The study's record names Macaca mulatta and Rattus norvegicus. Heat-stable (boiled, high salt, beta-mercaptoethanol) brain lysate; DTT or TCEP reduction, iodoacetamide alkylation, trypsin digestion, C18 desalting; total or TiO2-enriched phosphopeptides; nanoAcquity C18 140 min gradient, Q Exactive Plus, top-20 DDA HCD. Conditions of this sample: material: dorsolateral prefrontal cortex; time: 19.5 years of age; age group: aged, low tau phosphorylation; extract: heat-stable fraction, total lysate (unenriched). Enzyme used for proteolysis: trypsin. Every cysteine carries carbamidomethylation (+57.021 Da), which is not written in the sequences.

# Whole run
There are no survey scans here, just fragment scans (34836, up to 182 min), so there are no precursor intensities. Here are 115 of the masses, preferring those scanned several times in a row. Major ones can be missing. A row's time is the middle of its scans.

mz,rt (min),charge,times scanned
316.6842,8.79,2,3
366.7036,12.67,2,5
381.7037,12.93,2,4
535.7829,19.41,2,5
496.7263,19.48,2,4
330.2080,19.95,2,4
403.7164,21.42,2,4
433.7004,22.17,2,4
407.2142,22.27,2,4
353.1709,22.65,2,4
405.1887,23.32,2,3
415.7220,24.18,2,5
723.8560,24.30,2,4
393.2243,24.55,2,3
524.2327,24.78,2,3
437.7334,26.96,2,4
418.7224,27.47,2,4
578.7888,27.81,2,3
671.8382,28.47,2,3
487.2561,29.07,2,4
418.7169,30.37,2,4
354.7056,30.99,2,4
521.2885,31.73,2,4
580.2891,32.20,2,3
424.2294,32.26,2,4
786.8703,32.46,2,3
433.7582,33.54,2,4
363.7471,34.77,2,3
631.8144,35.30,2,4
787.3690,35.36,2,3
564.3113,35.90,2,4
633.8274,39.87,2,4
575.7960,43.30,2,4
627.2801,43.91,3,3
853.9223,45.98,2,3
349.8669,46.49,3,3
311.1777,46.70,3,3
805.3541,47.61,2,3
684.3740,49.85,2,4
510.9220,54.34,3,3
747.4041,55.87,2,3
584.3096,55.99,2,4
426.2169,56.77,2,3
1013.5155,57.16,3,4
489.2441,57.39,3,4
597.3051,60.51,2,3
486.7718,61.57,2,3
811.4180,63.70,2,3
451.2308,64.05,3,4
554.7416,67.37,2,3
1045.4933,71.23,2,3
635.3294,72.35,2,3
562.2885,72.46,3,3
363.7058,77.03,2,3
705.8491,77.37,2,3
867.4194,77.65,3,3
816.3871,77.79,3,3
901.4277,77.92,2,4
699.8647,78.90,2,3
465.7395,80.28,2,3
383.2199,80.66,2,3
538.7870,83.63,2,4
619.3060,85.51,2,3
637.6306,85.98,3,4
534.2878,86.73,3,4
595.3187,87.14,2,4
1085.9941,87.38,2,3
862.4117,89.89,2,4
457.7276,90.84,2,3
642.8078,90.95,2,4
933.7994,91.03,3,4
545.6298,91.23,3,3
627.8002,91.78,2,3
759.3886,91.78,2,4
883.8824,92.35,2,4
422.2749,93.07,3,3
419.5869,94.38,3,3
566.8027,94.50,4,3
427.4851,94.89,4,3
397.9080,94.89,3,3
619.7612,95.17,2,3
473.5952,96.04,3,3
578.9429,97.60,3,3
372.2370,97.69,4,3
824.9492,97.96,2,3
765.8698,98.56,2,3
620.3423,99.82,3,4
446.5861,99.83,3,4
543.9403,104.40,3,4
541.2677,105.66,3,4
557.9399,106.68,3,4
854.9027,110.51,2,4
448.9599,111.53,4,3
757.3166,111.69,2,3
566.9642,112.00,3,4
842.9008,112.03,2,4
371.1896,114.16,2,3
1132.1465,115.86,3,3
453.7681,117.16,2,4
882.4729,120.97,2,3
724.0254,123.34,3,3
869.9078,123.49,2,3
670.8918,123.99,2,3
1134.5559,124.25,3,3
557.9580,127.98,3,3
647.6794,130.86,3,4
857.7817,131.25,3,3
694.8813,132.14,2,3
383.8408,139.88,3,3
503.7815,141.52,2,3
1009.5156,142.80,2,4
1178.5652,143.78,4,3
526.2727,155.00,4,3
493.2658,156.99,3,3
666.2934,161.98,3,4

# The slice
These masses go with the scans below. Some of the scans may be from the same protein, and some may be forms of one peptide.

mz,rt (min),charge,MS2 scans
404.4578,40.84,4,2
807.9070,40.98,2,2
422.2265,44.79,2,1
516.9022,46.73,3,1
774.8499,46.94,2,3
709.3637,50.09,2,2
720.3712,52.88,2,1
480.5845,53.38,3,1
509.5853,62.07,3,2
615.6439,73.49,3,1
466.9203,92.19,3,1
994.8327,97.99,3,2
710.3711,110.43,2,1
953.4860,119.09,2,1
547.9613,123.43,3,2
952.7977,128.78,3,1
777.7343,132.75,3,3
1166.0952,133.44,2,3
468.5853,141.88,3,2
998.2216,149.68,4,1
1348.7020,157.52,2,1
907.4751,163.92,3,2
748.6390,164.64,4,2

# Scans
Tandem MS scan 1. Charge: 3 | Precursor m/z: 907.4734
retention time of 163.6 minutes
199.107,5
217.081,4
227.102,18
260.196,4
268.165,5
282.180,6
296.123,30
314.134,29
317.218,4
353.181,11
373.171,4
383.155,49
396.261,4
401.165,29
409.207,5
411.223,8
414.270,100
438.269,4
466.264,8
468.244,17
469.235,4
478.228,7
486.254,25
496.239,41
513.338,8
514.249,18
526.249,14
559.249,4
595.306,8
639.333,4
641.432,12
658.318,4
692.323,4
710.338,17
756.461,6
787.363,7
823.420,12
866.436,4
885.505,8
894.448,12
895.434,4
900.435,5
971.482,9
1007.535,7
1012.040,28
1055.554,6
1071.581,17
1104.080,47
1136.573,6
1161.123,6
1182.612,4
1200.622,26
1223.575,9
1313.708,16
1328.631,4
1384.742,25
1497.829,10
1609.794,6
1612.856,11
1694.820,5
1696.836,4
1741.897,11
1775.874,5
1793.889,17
Identified fragments:
260.196	y2
317.218	y3
414.270	y4
513.338	y5
641.432	y6
756.461	y7
885.505	y8
1071.581	y9
1200.622	y10
1313.708	y11
1384.742	y12
1497.829	y13
1612.856	y14
1741.897	y15
1012.040	y18++
1055.554	y19++
1104.080	y20++
314.134	b3
401.165	b4
514.249	b5
1223.575	b12
396.261	y4-H2O
1182.612	y10-H2O
296.123	b3-H2O
383.155	b4-H2O
496.239	b5-H2O
373.171	a4
486.254	a5
199.107	PE-CO internal
217.081	ES internal
227.102	PE internal
268.165	PGL internal
282.180	PAL internal
353.181	PSPA internal
411.223	PALE internal
466.264	PSPAL internal
526.249	PALED internal
559.249	WEDK internal
595.306	PSPALE internal
639.333	PALEDI internal
Matches:
1. SPESLPSPALEDIAIEWEDKVPGLK (confidence 0.99)
Protein: Microtubule associated protein 1A (EGK_17426, G7MX09)

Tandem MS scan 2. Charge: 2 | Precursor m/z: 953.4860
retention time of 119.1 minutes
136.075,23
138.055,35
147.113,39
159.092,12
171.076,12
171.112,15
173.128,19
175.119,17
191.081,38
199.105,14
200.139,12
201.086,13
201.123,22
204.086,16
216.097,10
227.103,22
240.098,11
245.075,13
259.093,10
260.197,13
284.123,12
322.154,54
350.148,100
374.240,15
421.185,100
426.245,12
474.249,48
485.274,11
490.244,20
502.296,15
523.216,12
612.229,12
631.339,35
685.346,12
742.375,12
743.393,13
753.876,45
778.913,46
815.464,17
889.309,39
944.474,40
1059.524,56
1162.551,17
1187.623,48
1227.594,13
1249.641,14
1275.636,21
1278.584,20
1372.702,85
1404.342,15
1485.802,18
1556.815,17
Identified fragments:
147.113	y1
260.197	y2
374.240	y3
502.296	y4
631.339	y5
815.464	y7
1059.524	y9
1187.623	y10
1372.702	y12
1485.802	y13
743.393	y13++
1556.815	y14
778.913	y14++
350.148	b2
421.185	b3
1162.551	b10
1275.636	b11
485.274	y4-NH3
322.154	a2
944.474	precursor-H2O++
171.112	LG internal
201.086	EA internal
245.075	DE internal
136.075	imm(Y)
159.092	imm(W)
Matches:
1. YWALGQKDEALEQNIK (confidence 0.99)
Protein: Microtubule associated protein 1A (EGK_17426, G7MX09)

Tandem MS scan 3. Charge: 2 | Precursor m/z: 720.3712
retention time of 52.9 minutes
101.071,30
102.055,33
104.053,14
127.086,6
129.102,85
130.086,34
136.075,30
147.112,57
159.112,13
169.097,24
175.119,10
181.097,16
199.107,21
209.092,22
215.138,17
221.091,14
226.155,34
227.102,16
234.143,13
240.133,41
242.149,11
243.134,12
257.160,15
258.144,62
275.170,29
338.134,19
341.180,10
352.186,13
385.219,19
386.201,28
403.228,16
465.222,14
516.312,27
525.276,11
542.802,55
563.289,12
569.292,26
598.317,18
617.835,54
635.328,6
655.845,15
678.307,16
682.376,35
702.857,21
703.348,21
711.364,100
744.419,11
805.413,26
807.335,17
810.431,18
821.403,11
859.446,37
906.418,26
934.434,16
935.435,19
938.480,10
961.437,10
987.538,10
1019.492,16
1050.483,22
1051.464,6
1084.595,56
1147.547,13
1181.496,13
Identified fragments:
147.112	y1
275.170	y2
403.228	y3
516.312	y4
744.419	y6
859.446	y7
987.538	y8
1084.595	y9
542.802	y9++
655.845	y11++
227.102	b2
129.102	y1-H2O
130.086	y1-NH3
257.160	y2-H2O
258.144	y2-NH3
385.219	y3-H2O
386.201	y3-NH3
598.317	y10-H2O++
209.092	b2-H2O
338.134	b3-H2O
678.307	b6-H2O
906.418	b8-H2O
1019.492	b9-H2O
1147.547	b10-H2O
102.055	a1
199.107	a2
711.364	precursor-H2O++
226.155	PK internal
242.149	LQ internal
341.180	PKD internal
569.292	PKDEV internal
682.376	PKDEVL internal
101.071	imm(Q)
Matches:
1. EPEPKDEVLQQK (confidence 0.99)
Protein: Microtubule associated protein 1A (EGK_17426, G7MX09)

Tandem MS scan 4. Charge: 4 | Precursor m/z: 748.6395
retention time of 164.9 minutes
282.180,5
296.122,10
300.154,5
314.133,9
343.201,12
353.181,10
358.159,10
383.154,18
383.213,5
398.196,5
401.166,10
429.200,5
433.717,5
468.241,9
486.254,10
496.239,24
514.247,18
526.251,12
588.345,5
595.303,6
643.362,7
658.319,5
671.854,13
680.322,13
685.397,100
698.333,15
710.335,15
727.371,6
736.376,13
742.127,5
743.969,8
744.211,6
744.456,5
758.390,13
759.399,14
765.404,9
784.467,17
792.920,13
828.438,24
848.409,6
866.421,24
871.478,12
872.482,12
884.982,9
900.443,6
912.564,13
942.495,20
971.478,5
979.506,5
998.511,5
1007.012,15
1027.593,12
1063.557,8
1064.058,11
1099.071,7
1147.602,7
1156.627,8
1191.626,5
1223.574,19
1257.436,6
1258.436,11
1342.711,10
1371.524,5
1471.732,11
Relative to scan 1, this peptide measures about 271.13 Da heavier. Recurring here: that scan's b3, b4, b5 and b12. Shifted by that mass: that scan's y3 to 588.345 (y5 here), y4 to 685.397 (y6 here), y5 to 784.467 (y7 here), y6 to 912.564 (y8 here), y7 to 1027.593 (y9 here).
Identified fragments:
588.345	y5
685.397	y6
343.201	y6++
784.467	y7
912.564	y8
1027.593	y9
1156.627	y10
1342.711	y11
671.854	y11++
1471.732	y12
736.376	y12++
792.920	y13++
828.438	y14++
884.982	y15++
942.495	y16++
1007.012	y17++
1063.557	y18++
1099.071	y19++
1147.602	y20++
765.404	y20+++
314.133	b3
401.166	b4
514.247	b5
698.333	b7
866.421	b9
979.506	b10
1223.574	b12
727.371	y12-H2O++
998.511	y17-NH3++
296.122	b3-H2O
383.154	b4-H2O
496.239	b5-H2O
680.322	b7-H2O
848.409	b9-H2O
486.254	a5
282.180	PAL internal
300.154	DIA internal
353.181	PSPA internal
358.159	LED internal
429.200	ALED internal
526.251	PALED internal
595.303	PSPALE internal
1064.058	y18++ 13C
Matches:
1. SPESLPSPALEDIAIEWEDKVPGLKDR (confidence 0.90)
2. PSESLPSPALEDIAIEWEDKVPGLKDR (confidence 0.10)
Protein: Microtubule associated protein 1A (EGK_17426, G7MX09)

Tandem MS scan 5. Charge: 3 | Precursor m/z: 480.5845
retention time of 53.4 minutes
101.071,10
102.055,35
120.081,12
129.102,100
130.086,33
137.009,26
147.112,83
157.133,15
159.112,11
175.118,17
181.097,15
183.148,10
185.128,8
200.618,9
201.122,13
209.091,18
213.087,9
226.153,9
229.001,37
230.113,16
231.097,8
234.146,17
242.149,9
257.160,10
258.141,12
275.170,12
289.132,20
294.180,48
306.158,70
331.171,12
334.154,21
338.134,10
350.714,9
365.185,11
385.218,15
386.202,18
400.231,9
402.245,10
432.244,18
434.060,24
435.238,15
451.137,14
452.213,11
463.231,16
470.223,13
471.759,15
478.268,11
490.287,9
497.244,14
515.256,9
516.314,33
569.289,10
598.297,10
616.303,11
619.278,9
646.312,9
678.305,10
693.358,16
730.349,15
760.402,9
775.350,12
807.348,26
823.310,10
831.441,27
The same neutral mass as scan 3, at another charge. Recurring here: that scan's y1, y2 and y4.
Identified fragments:
147.112	y1
275.170	y2
516.314	y4
129.102	y1-H2O
130.086	y1-NH3
257.160	y2-H2O
258.141	y2-NH3
385.218	y3-H2O
386.202	y3-NH3
209.091	b2-H2O
338.134	b3-H2O
678.305	b6-H2O
807.348	b7-H2O
102.055	a1
470.223	EPKD internal
569.289	PKDEV internal
101.071	imm(Q)
Matches:
1. EPEPKDEVLQQK (confidence 0.90)
Protein: Microtubule associated protein 1A (EGK_17426, G7MX09)

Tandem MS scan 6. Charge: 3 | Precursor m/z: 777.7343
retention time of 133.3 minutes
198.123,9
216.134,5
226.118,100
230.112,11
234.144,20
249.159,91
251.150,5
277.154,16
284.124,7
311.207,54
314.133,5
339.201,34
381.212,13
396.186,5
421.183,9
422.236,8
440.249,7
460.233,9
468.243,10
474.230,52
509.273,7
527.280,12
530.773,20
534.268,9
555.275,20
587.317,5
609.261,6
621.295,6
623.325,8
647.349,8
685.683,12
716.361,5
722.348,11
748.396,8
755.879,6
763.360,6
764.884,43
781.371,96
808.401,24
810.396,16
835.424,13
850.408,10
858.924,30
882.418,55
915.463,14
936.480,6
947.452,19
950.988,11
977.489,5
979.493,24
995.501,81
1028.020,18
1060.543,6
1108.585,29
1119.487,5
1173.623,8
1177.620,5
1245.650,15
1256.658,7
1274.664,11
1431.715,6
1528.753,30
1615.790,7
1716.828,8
Identified fragments:
234.144	y2
381.212	y3
468.243	y4
555.275	y5
781.371	y7
882.418	y8
995.501	y9
1108.585	y10
1245.650	y11
623.325	y11++
1431.715	y13
716.361	y13++
1528.753	y14
764.884	y14++
1615.790	y15
808.401	y15++
1716.828	y16
858.924	y16++
915.463	y17++
950.988	y18++
979.493	y19++
1028.020	y20++
685.683	y20+++
277.154	b2
216.134	y2-H2O
763.360	y7-H2O
977.489	y9-H2O
755.879	y14-H2O++
850.408	y16-NH3++
249.159	a2
226.118	PGA internal
251.150	HI internal
284.124	PGE internal
314.133	PES internal
339.201	LPGA internal
421.183	PGEH internal
440.249	PGAIT internal
527.280	PGAITS internal
534.268	PGEHI internal
647.349	PGEHIL internal
Matches:
1. YLPGAITSPGEHILTPESSFSK (confidence 0.99)
Protein: Microtubule associated protein 1A (EGK_17426, G7MX09)

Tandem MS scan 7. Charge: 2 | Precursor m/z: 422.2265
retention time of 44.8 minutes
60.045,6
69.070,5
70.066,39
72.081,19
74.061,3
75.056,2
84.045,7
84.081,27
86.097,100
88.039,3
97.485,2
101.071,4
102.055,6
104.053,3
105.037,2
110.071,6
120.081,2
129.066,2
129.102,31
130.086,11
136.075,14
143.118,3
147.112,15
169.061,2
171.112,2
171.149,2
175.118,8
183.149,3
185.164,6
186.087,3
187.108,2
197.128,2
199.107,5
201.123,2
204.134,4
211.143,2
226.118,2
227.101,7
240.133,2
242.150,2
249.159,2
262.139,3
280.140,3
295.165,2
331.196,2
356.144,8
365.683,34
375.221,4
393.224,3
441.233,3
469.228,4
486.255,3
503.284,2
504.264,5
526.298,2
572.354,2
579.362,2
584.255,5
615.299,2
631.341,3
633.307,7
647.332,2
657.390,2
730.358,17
Identified fragments:
147.112	y1
262.139	y2
375.221	y3
504.264	y4
633.307	y5
730.358	y6
365.683	y6++
211.143	b2
469.228	b4
129.102	y1-H2O
130.086	y1-NH3
486.255	y4-H2O
615.299	y5-H2O
183.149	a2
441.233	a4
199.107	PE-CO internal
227.101	PE internal
356.144	PEE internal
584.255	PEEID internal
70.066	imm(P)
84.045	imm(E-H2O)
84.081	imm(K-NH3)
86.097	imm(L/I)
88.039	imm(D)
102.055	imm(E)
Matches:
1. IPEEIDK (confidence 0.99)
Protein: Microtubule associated protein 1A (EGK_17426, G7MX09)

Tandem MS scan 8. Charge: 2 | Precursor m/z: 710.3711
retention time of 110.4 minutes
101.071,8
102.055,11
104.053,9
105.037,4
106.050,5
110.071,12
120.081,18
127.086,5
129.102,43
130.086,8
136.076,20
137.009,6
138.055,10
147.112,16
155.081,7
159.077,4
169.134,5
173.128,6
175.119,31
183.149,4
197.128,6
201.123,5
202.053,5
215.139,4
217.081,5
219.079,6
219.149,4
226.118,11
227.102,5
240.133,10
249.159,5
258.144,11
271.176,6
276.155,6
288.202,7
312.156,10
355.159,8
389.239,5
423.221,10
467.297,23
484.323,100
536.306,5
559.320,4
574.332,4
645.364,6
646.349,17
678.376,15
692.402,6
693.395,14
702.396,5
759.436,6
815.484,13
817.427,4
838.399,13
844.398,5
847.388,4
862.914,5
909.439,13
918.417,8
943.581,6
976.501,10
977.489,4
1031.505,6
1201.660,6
Identified fragments:
147.112	y1
276.155	y2
389.239	y3
702.396	y6
815.484	y7
943.581	y8
1201.660	y10
219.079	b2
847.388	b7
918.417	b8
1031.505	b9
129.102	y1-H2O
130.086	y1-NH3
258.144	y2-H2O
155.081	b2-CH4SO
678.376	precursor-CH4SO++
102.055	imm(E)
104.053	imm(M)
Matches:
1. AM(ox)EEKLEALLEK (confidence 0.99)
Protein: Microtubule associated protein 1A (EGK_17426, G7MX09)

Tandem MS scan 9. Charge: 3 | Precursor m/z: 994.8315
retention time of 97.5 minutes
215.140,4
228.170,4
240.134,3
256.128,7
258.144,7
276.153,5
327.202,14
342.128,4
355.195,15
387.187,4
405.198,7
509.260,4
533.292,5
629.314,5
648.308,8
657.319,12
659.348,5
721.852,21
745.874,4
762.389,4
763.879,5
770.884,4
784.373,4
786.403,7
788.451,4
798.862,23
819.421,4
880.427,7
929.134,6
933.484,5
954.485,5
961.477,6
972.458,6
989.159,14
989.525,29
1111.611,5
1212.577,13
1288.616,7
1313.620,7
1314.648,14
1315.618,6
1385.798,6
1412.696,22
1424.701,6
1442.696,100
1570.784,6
Identified fragments:
276.153	y2
405.198	y3
533.292	y4
933.484	y8
1288.616	y11
1442.696	y13
721.852	y13++
1570.784	y14
1314.648	y24++
256.128	b3
355.195	b4
784.373	b8
954.485	b10
1212.577	b12
1313.620	b13
657.319	b13++
1412.696	b14
770.884	b15++
819.421	b16++
258.144	y2-H2O
387.187	y3-H2O
1424.701	y13-H2O
648.308	b13-H2O++
762.389	b15-NH3++
327.202	a4
989.159	precursor-NH3+++
215.140	TL internal
228.170	VK internal
Matches:
1. TPGVGKEDAVEETVKPGPEEGTLEKEEK (confidence 0.99)
Protein: Microtubule associated protein 1A (EGK_17426, G7MX09)

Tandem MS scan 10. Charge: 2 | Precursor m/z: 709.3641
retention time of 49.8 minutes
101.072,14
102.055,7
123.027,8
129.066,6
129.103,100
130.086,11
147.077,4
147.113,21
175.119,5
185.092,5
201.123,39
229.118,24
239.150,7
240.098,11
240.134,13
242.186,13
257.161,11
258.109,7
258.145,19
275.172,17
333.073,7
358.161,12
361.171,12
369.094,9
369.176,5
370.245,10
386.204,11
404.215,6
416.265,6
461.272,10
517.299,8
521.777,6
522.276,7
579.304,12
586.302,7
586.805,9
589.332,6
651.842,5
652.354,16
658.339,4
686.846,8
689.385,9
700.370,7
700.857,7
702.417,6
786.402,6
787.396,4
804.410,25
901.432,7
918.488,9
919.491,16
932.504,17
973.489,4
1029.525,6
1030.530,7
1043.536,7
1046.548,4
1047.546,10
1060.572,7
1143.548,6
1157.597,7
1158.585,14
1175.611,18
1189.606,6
Identified fragments:
147.113	y1
275.172	y2
404.215	y3
517.299	y4
689.385	y6
804.410	y7
932.504	y8
1060.572	y9
1189.606	y10
229.118	b2
358.161	b3
901.432	b8
1143.548	b10
129.103	y1-H2O
130.086	y1-NH3
257.161	y2-H2O
258.145	y2-NH3
386.204	y3-H2O
786.402	y7-H2O
1043.536	y9-NH3
521.777	y9-H2O++
522.276	y9-NH3++
586.302	y10-H2O++
201.123	a2
240.098	EQ-H2O internal
258.109	EQ internal
101.072	imm(Q)
102.055	imm(E)
586.805	y10-H2O++ 13C
Matches:
1. DLEQKDTALEQK (confidence 0.99)
Protein: Microtubule associated protein 1A (EGK_17426, G7MX09)
Apparently also in the isolation window: LKQQSELQSQVK (2+, m/z 708.40): b2 242.186, b3 370.245, y4 461.272, y5 589.332, y6 702.417, y8 918.488, y9 1046.548

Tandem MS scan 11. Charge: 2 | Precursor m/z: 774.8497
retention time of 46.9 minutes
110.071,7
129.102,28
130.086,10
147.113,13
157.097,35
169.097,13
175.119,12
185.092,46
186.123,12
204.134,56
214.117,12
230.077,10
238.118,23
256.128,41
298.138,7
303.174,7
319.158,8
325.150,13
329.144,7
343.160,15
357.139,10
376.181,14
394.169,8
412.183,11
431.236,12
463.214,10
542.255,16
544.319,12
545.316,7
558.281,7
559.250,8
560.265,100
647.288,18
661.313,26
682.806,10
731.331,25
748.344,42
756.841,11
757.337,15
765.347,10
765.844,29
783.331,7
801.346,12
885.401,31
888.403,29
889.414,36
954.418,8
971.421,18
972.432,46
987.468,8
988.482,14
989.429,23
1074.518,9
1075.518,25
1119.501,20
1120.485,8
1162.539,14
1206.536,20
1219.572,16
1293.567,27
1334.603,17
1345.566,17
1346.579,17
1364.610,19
Identified fragments:
147.113	y1
204.134	y2
319.158	y3
376.181	y4
463.214	y5
560.265	y6
661.313	y7
748.344	y8
885.401	y9
972.432	y10
1119.501	y11
1206.536	y12
1293.567	y13
647.288	y13++
1364.610	y14
682.806	y14++
731.331	y15++
185.092	b2
256.128	b3
343.160	b4
801.346	b8
989.429	b10
1345.566	b14
129.102	y1-H2O
130.086	y1-NH3
186.123	y2-H2O
542.255	y6-H2O
954.418	y10-H2O
238.118	b3-H2O
325.150	b4-H2O
412.183	b5-H2O
559.250	b6-H2O
971.421	b10-H2O
157.097	a2
765.844	precursor-H2O++
169.097	PA internal
230.077	GN(deam)G internal
357.139	PSGN(deam) internal
110.071	imm(H)
1346.579	b14 13C
Matches:
1. SPASSFSHSTPSGN(deam)GK (confidence 0.99)
Protein: Microtubule associated protein 1A (EGK_17426, G7MX09)

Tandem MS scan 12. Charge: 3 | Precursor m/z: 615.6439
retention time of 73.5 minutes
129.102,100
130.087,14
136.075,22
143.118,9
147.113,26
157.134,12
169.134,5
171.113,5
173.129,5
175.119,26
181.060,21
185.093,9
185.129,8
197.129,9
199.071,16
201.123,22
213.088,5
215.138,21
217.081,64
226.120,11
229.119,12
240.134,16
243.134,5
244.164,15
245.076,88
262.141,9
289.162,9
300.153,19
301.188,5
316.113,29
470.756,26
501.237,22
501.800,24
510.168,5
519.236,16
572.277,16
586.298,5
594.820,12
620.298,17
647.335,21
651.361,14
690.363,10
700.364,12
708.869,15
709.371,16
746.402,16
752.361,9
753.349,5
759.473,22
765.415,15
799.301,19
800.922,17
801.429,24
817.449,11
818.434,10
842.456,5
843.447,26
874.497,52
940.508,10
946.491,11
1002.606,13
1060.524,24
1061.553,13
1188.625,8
Identified fragments:
147.113	y1
262.141	y2
519.236	y4
647.335	y5
746.402	y6
817.449	y7
946.491	y8
1060.524	y9
1188.625	y10
594.820	y10++
651.361	y11++
708.869	y12++
765.415	y13++
800.922	y14++
245.076	b2
316.113	b3
129.102	y1-H2O
130.087	y1-NH3
501.237	y4-H2O
586.298	y10-NH3++
700.364	y12-NH3++
217.081	a2
300.153	ALD internal
709.371	y12++ 13C
801.429	y14++ 13C
Matches:
1. DEALDIKNEAVKQQ(deam)DK (confidence 0.50)
2. DEALDIKNEAVKQ(deam)QDK (confidence 0.45)
Protein: Microtubule associated protein 1A (EGK_17426, G7MX09)

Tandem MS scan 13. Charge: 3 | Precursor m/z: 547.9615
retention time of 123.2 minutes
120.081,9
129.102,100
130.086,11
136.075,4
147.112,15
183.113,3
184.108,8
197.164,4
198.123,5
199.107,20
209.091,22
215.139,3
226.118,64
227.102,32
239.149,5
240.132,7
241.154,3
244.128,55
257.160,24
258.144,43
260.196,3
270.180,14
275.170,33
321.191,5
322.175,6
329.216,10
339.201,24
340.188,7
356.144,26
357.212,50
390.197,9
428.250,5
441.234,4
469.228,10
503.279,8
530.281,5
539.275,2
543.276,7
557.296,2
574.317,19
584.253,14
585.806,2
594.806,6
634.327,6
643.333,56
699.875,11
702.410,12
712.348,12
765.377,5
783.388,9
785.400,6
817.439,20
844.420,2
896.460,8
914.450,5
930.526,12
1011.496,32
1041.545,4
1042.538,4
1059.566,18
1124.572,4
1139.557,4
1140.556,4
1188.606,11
Identified fragments:
147.112	y1
275.170	y2
390.197	y3
503.279	y4
574.317	y5
702.410	y6
817.439	y7
930.526	y8
1059.566	y9
530.281	y9++
1188.606	y10
594.806	y10++
643.333	y11++
699.875	y12++
244.128	b2
357.212	b3
712.348	b6
129.102	y1-H2O
130.086	y1-NH3
257.160	y2-H2O
258.144	y2-NH3
557.296	y5-NH3
1041.545	y9-H2O
1042.538	y9-NH3
585.806	y10-H2O++
634.327	y11-H2O++
226.118	b2-H2O
227.102	b2-NH3
339.201	b3-H2O
340.188	b3-NH3
329.216	a3
356.144	PEE internal
428.250	IDKA internal
469.228	IPEE internal
584.253	PEEID internal
Matches:
1. DKIPEEIDKALDQK (confidence 0.99)
Protein: Microtubule associated protein 1A (EGK_17426, G7MX09)

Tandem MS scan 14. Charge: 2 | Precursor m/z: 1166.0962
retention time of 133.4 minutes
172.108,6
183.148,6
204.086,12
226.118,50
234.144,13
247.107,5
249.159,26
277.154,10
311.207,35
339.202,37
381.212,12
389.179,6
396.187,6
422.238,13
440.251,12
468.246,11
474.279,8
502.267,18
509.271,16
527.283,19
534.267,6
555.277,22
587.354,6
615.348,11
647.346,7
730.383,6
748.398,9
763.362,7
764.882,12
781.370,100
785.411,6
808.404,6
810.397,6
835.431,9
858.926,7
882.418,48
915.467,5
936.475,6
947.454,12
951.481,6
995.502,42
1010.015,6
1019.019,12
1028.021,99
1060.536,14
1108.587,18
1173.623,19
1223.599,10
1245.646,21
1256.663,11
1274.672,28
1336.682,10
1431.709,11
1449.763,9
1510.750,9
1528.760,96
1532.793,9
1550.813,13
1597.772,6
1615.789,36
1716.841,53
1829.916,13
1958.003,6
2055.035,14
Same neutral mass as scan 6, in a different charge state and at about the same time. The peaks in common include that scan's y14, y14++, y15, y15++, y16, y16++, y17++ and y20++.
Identified fragments:
234.144	y2
381.212	y3
468.246	y4
555.277	y5
781.370	y7
882.418	y8
995.502	y9
1108.587	y10
1245.646	y11
1431.709	y13
1528.760	y14
764.882	y14++
1615.789	y15
808.404	y15++
1716.841	y16
858.926	y16++
1829.916	y17
915.467	y17++
1958.003	y19
2055.035	y20
1028.021	y20++
277.154	b2
502.267	b5
615.348	b6
1223.599	b12
1336.682	b13
1449.763	b14
1550.813	b15
763.362	y7-H2O
1510.750	y14-H2O
1597.772	y15-H2O
1019.019	y20-H2O++
785.411	b8-H2O
1532.793	b15-H2O
249.159	a2
587.354	a6
226.118	PGA internal
339.202	LPGA internal
440.251	PGAIT internal
527.283	PGAITS internal
534.267	PGEHI internal
647.346	PGEHIL internal
Matches:
1. YLPGAITSPGEHILTPESSFSK (confidence 0.99)
Protein: Microtubule associated protein 1A (EGK_17426, G7MX09)

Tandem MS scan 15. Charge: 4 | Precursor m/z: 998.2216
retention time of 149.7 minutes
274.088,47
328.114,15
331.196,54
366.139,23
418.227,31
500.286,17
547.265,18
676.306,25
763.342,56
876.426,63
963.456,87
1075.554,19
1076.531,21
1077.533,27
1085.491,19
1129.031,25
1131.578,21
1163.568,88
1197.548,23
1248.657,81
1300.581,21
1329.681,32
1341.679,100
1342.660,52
Identified fragments:
331.196	y3
418.227	y4
547.265	y5
676.306	y6
763.342	y7
876.426	y8
963.456	y9
1076.531	y10
1163.568	y11
1085.491	b18++
1077.533	y10 13C
Matches:
1. SPCGLTEQYLHTDRWPEVSPEDTQSLSLSEESPSK (confidence 0.90)
Protein: Microtubule associated protein 1A (EGK_17426, G7MX09)

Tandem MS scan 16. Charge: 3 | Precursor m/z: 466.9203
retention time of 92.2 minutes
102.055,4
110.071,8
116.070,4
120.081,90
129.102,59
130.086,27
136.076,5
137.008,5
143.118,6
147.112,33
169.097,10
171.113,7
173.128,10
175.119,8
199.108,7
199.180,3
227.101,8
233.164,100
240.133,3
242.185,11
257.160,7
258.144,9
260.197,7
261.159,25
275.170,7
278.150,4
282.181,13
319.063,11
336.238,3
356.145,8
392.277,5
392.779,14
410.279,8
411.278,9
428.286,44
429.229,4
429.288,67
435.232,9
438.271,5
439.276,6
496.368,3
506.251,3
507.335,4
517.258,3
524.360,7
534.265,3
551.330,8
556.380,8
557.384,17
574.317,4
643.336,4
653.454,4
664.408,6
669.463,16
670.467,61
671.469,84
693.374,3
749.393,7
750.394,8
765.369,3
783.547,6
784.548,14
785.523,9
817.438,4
Against scan 13, the neutral mass is about 243.12 Da lighter. Shared peaks include scan 13's y1, y2, y5, y7 and y11++.
Identified fragments:
147.112	y1
275.170	y2
574.317	y5
817.438	y7
643.336	y11++
129.102	y1-H2O
130.086	y1-NH3
257.160	y2-H2O
258.144	y2-NH3
102.055	imm(E)
Matches:
1. IPEEIDKALDQK (confidence 0.90)
Protein: Microtubule associated protein 1A (EGK_17426, G7MX09)

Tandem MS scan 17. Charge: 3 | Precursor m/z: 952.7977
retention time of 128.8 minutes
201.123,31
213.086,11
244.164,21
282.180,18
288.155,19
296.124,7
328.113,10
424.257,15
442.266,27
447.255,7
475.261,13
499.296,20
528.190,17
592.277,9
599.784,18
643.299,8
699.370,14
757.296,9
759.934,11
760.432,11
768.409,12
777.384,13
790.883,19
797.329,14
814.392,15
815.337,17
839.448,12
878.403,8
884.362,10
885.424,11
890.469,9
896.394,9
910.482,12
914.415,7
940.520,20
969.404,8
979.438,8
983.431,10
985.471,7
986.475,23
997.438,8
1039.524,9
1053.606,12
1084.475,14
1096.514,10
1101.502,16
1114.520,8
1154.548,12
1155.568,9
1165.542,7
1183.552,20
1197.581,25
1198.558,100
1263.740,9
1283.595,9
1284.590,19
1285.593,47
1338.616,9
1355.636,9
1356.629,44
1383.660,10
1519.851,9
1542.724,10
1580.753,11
Identified fragments:
244.164	y2
442.266	y4
699.370	y6
814.392	y7
885.424	y8
986.475	y9
1101.502	y10
1198.558	y11
599.784	y11++
1285.593	y12
643.299	y12++
1356.629	y13
1542.724	y15
201.123	b2
288.155	b3
815.337	b8
424.257	y4-H2O
1338.616	y13-H2O
797.329	b8-H2O
884.362	b9-H2O
997.438	b10-H2O
1084.475	b11-H2O
1183.552	b12-H2O
1383.660	b14-H2O
213.086	PD internal
328.113	PDD internal
528.190	PDDAE internal
Matches:
1. SLSPDDAESLSVLSVASPDTAN(deam)QEPTPK (confidence 0.95)
Protein: Microtubule associated protein 1A (EGK_17426, G7MX09)

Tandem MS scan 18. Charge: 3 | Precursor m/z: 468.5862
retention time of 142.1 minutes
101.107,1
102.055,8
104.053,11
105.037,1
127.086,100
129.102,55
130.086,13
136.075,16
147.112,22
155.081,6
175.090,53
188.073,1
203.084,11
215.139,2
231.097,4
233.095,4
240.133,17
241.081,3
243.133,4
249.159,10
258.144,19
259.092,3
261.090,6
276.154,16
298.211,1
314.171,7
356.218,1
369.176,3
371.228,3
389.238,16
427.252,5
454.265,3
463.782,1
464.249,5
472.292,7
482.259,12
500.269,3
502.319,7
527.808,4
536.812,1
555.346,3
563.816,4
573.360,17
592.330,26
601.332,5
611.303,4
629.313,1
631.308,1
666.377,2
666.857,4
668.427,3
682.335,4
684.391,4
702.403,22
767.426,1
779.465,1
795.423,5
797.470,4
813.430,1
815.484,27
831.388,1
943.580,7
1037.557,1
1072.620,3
Relative to scan 8, the neutral mass is about 15.99 Da lighter. Shared peaks include that scan's y1, y2, y3, y6, y7 and y8. Moved by the same mass: scan 8's b2 to 203.084, b7 to 831.388.
Identified fragments:
147.112	y1
276.154	y2
389.238	y3
502.319	y4
573.360	y5
702.403	y6
815.484	y7
943.580	y8
472.292	y8++
1072.620	y9
536.812	y9++
601.332	y10++
666.857	y11++
203.084	b2
831.388	b7
129.102	y1-H2O
130.086	y1-NH3
258.144	y2-H2O
371.228	y3-H2O
555.346	y5-H2O
684.391	y6-H2O
797.470	y7-H2O
463.782	y8-NH3++
527.808	y9-H2O++
592.330	y10-H2O++
175.090	a2
215.139	LE-CO internal
231.097	EE-CO internal
233.095	ME-CO internal
241.081	EE-H2O internal
243.133	LE internal
259.092	EE internal
261.090	ME internal
298.211	ALL internal
314.171	LEA internal
356.218	LLE internal
427.252	LEAL internal
500.269	EEKL internal
101.107	imm(K)
102.055	imm(E)
104.053	imm(M)
Matches:
1. AMEEKLEALLEK (confidence 0.99)
Protein: Microtubule associated protein 1A (EGK_17426, G7MX09)

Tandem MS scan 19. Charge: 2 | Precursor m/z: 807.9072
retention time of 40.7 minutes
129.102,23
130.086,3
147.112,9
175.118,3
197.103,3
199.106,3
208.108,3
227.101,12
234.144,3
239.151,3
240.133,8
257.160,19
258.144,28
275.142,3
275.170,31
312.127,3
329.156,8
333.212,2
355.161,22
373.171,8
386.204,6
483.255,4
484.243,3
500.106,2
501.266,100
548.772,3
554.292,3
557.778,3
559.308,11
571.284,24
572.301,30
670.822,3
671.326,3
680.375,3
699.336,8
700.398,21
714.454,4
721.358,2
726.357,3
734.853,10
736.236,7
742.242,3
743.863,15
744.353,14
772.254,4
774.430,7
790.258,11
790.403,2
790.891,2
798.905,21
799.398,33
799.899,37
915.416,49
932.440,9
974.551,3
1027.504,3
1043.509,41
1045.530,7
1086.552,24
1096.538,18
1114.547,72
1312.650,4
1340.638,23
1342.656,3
Identified fragments:
147.112	y1
275.170	y2
501.266	y4
572.301	y5
700.398	y6
329.156	b3
571.284	b5
699.336	b6
915.416	b8
1043.509	b9
1114.547	b10
557.778	b10++
1340.638	b12
670.822	b12++
734.853	b13++
129.102	y1-H2O
130.086	y1-NH3
257.160	y2-H2O
258.144	y2-NH3
386.204	y3-H2O
483.255	y4-H2O
484.243	y4-NH3
554.292	y5-H2O
1027.504	y9-NH3
197.103	b2-NH3
312.127	b3-NH3
1096.538	b10-H2O
548.772	b10-H2O++
1086.552	a10
1312.650	a12
798.905	precursor-H2O++
799.398	precursor-NH3++
199.106	PE-CO internal
227.101	PE internal
355.161	PEQ internal
671.326	b12++ 13C
799.899	precursor-NH3++ 13C
Matches:
1. GRDLEQTDKAPEQK (confidence 0.99)
Protein: Microtubule associated protein 1A (EGK_17426, G7MX09)
Apparently also in the isolation window: QPCQETVSKPEVSK (2+, m/z 808.90): y2 234.144, y3 333.212, y5 559.308, y7 774.430, y9 974.551

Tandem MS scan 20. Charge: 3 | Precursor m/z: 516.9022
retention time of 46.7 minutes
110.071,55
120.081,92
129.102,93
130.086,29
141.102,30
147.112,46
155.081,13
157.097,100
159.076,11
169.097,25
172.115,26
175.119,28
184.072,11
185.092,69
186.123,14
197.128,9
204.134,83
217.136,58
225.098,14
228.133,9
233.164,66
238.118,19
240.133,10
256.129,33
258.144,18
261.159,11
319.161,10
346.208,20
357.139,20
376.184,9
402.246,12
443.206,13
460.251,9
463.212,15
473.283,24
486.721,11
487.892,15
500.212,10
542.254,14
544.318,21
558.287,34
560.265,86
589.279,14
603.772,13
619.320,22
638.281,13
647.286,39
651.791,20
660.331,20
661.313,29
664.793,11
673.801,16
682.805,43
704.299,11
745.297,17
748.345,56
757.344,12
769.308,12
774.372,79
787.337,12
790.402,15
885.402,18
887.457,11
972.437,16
The same neutral mass as scan 11, in a different charge state and at about the same time. The peaks in common include scan 11's y5, y6, y7, y8, y9, y10, y13++ and y14++.
Identified fragments:
147.112	y1
204.134	y2
319.161	y3
376.184	y4
463.212	y5
560.265	y6
661.313	y7
748.345	y8
885.402	y9
443.206	y9++
972.437	y10
486.721	y10++
603.772	y12++
647.286	y13++
682.805	y14++
487.892	y15+++
185.092	b2
256.129	b3
129.102	y1-H2O
130.086	y1-NH3
186.123	y2-H2O
542.254	y6-H2O
638.281	y13-H2O++
673.801	y14-H2O++
238.118	b3-H2O
157.097	a2
228.133	a3
141.102	PA-CO internal
159.076	AS internal
169.097	PA internal
225.098	SH internal
357.139	PSGN(deam) internal
110.071	imm(H)
120.081	imm(F)
Matches:
1. SPASSFSHSTPSGN(deam)GK (confidence 0.99)
Protein: Microtubule associated protein 1A (EGK_17426, G7MX09)

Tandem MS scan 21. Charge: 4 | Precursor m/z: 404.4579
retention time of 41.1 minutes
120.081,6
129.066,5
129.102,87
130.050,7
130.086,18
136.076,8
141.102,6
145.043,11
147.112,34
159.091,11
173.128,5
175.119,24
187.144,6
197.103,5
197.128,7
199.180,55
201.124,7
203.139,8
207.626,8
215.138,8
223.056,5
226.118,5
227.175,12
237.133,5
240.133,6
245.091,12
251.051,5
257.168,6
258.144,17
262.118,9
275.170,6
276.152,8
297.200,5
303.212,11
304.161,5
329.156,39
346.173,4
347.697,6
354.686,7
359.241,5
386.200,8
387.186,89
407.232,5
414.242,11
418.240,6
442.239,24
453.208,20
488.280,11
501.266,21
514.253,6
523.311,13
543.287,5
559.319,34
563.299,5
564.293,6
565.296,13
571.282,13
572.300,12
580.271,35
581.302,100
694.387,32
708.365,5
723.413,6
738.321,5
The same neutral mass as scan 19, in a different charge state and at about the same time. The peaks in common include that scan's b3, b5, y1, y2, y4 and y5.
Identified fragments:
147.112	y1
275.170	y2
501.266	y4
572.300	y5
329.156	b3
442.239	b4
571.282	b5
129.102	y1-H2O
130.086	y1-NH3
258.144	y2-NH3
386.200	y3-H2O
387.186	y3-NH3
514.253	y9-NH3++
197.103	b2-NH3
414.242	a4
543.287	a5
Matches:
1. GRDLEQTDKAPEQK (confidence 0.99)
Protein: Microtubule associated protein 1A (EGK_17426, G7MX09)

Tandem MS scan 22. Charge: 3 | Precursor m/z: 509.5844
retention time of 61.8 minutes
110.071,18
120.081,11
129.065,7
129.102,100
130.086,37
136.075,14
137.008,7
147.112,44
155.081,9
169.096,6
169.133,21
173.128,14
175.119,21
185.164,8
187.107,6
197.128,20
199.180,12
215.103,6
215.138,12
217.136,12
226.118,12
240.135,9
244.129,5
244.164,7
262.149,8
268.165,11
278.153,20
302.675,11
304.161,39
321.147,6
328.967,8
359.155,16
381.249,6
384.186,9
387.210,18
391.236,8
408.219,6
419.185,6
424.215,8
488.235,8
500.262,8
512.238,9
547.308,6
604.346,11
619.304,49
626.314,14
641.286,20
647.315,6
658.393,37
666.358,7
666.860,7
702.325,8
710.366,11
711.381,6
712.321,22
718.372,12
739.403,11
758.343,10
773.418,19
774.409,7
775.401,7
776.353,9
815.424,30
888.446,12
Identified fragments:
175.119	y1
304.161	y2
419.185	y3
619.304	y5
718.372	y6
815.424	y7
408.219	y7++
384.186	b4
512.238	b5
641.286	b6
712.321	b7
268.165	APV internal
Matches:
1. SPQAQEAPVSIDER (confidence 0.99)
Protein: Microtubule associated protein 1A (EGK_17426, G7MX09)

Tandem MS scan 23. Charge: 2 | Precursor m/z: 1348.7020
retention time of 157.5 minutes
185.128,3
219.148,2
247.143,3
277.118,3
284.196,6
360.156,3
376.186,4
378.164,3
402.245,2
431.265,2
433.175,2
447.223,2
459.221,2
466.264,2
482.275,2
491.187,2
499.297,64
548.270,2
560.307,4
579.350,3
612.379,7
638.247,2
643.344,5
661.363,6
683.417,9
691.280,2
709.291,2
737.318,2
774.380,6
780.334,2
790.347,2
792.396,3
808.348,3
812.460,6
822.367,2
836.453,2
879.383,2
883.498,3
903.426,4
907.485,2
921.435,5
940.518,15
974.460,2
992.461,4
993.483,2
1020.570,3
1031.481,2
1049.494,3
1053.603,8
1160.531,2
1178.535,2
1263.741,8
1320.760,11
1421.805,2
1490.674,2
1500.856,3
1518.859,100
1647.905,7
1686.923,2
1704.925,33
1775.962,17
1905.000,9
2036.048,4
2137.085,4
Identified fragments:
402.245	y4
499.297	y5
612.379	y6
683.417	y7
812.460	y8
883.498	y9
940.518	y10
1053.603	y11
1263.741	y13
1320.760	y14
1421.805	y15
1518.859	y16
1647.905	y17
1704.925	y18
1775.962	y19
1905.000	y20
2036.048	y21
2137.085	y22
185.128	b2
284.196	b3
431.265	b4
560.307	b5
792.396	b7
921.435	b8
1049.494	b10
1178.535	b11
482.275	y5-NH3
1500.856	y16-H2O
1686.923	y18-H2O
643.344	b6-H2O
774.380	b7-H2O
903.426	b8-H2O
974.460	b9-H2O
1031.481	b10-H2O
1160.531	b11-H2O
219.148	VF-CO internal
247.143	VF internal
277.118	FE internal
360.156	FET-H2O internal
376.186	VFE internal
378.164	FET internal
433.175	TMEA internal
466.264	PTGPI internal
579.350	PTGPIL internal
Matches:
1. AIVFETMEAGEPTGPILGAEALPGGLR (confidence 0.99)
Protein: Microtubule associated protein 1A (EGK_17426, G7MX09)

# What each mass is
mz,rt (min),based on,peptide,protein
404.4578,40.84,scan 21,GRDLEQTDKAPEQK,Microtubule associated protein 1A (G7MX09)
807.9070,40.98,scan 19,GRDLEQTDKAPEQK,Microtubule associated protein 1A (G7MX09)
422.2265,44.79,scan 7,IPEEIDK,Microtubule associated protein 1A (G7MX09)
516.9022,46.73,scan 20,SPASSFSHSTPSGN(deam)GK,Microtubule associated protein 1A (G7MX09)
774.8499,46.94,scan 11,SPASSFSHSTPSGN(deam)GK,Microtubule associated protein 1A (G7MX09)
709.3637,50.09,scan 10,DLEQKDTALEQK,Microtubule associated protein 1A (G7MX09)
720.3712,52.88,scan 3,EPEPKDEVLQQK,Microtubule associated protein 1A (G7MX09)
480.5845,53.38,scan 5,EPEPKDEVLQQK,Microtubule associated protein 1A (G7MX09)
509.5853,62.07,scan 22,SPQAQEAPVSIDER,Microtubule associated protein 1A (G7MX09)
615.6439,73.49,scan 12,DEALDIKNEAVKQQ(deam)DK (site uncertain),Microtubule associated protein 1A (G7MX09)
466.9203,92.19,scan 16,IPEEIDKALDQK,Microtubule associated protein 1A (G7MX09)
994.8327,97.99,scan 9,TPGVGKEDAVEETVKPGPEEGTLEKEEK,Microtubule associated protein 1A (G7MX09)
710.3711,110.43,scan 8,AM(ox)EEKLEALLEK,Microtubule associated protein 1A (G7MX09)
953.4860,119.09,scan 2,YWALGQKDEALEQNIK,Microtubule associated protein 1A (G7MX09)
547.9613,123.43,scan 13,DKIPEEIDKALDQK,Microtubule associated protein 1A (G7MX09)
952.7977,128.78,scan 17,SLSPDDAESLSVLSVASPDTAN(deam)QEPTPK,Microtubule associated protein 1A (G7MX09)
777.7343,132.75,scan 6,YLPGAITSPGEHILTPESSFSK,Microtubule associated protein 1A (G7MX09)
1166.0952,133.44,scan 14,YLPGAITSPGEHILTPESSFSK,Microtubule associated protein 1A (G7MX09)
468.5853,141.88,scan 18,AMEEKLEALLEK,Microtubule associated protein 1A (G7MX09)
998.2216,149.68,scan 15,SPCGLTEQYLHTDRWPEVSPEDTQSLSLSEESPSK,Microtubule associated protein 1A (G7MX09)
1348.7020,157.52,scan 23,AIVFETMEAGEPTGPILGAEALPGGLR,Microtubule associated protein 1A (G7MX09)
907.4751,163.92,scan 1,SPESLPSPALEDIAIEWEDKVPGLK,Microtubule associated protein 1A (G7MX09)
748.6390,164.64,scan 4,SPESLPSPALEDIAIEWEDKVPGLKDR,Microtubule associated protein 1A (G7MX09)

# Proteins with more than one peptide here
- Scans 1, 2, 3, 4, 5, 6, 7, 8, 9, 10, 11, 12, 13, 14, 15, 16, 17, 18, 19, 20, 21, 22 and 23: 18 peptides of Microtubule associated protein 1A (EGK_17426, G7MX09). These scans cover residues 1274-1301, 1307-1320, 1335-1361, 1382-1444, 1526-1590, 1598-1609, 1630-1645, 1653-1664, 1770-1783, 1801-1814, 1836-1851 and 1887-1898 of its 2992 residues.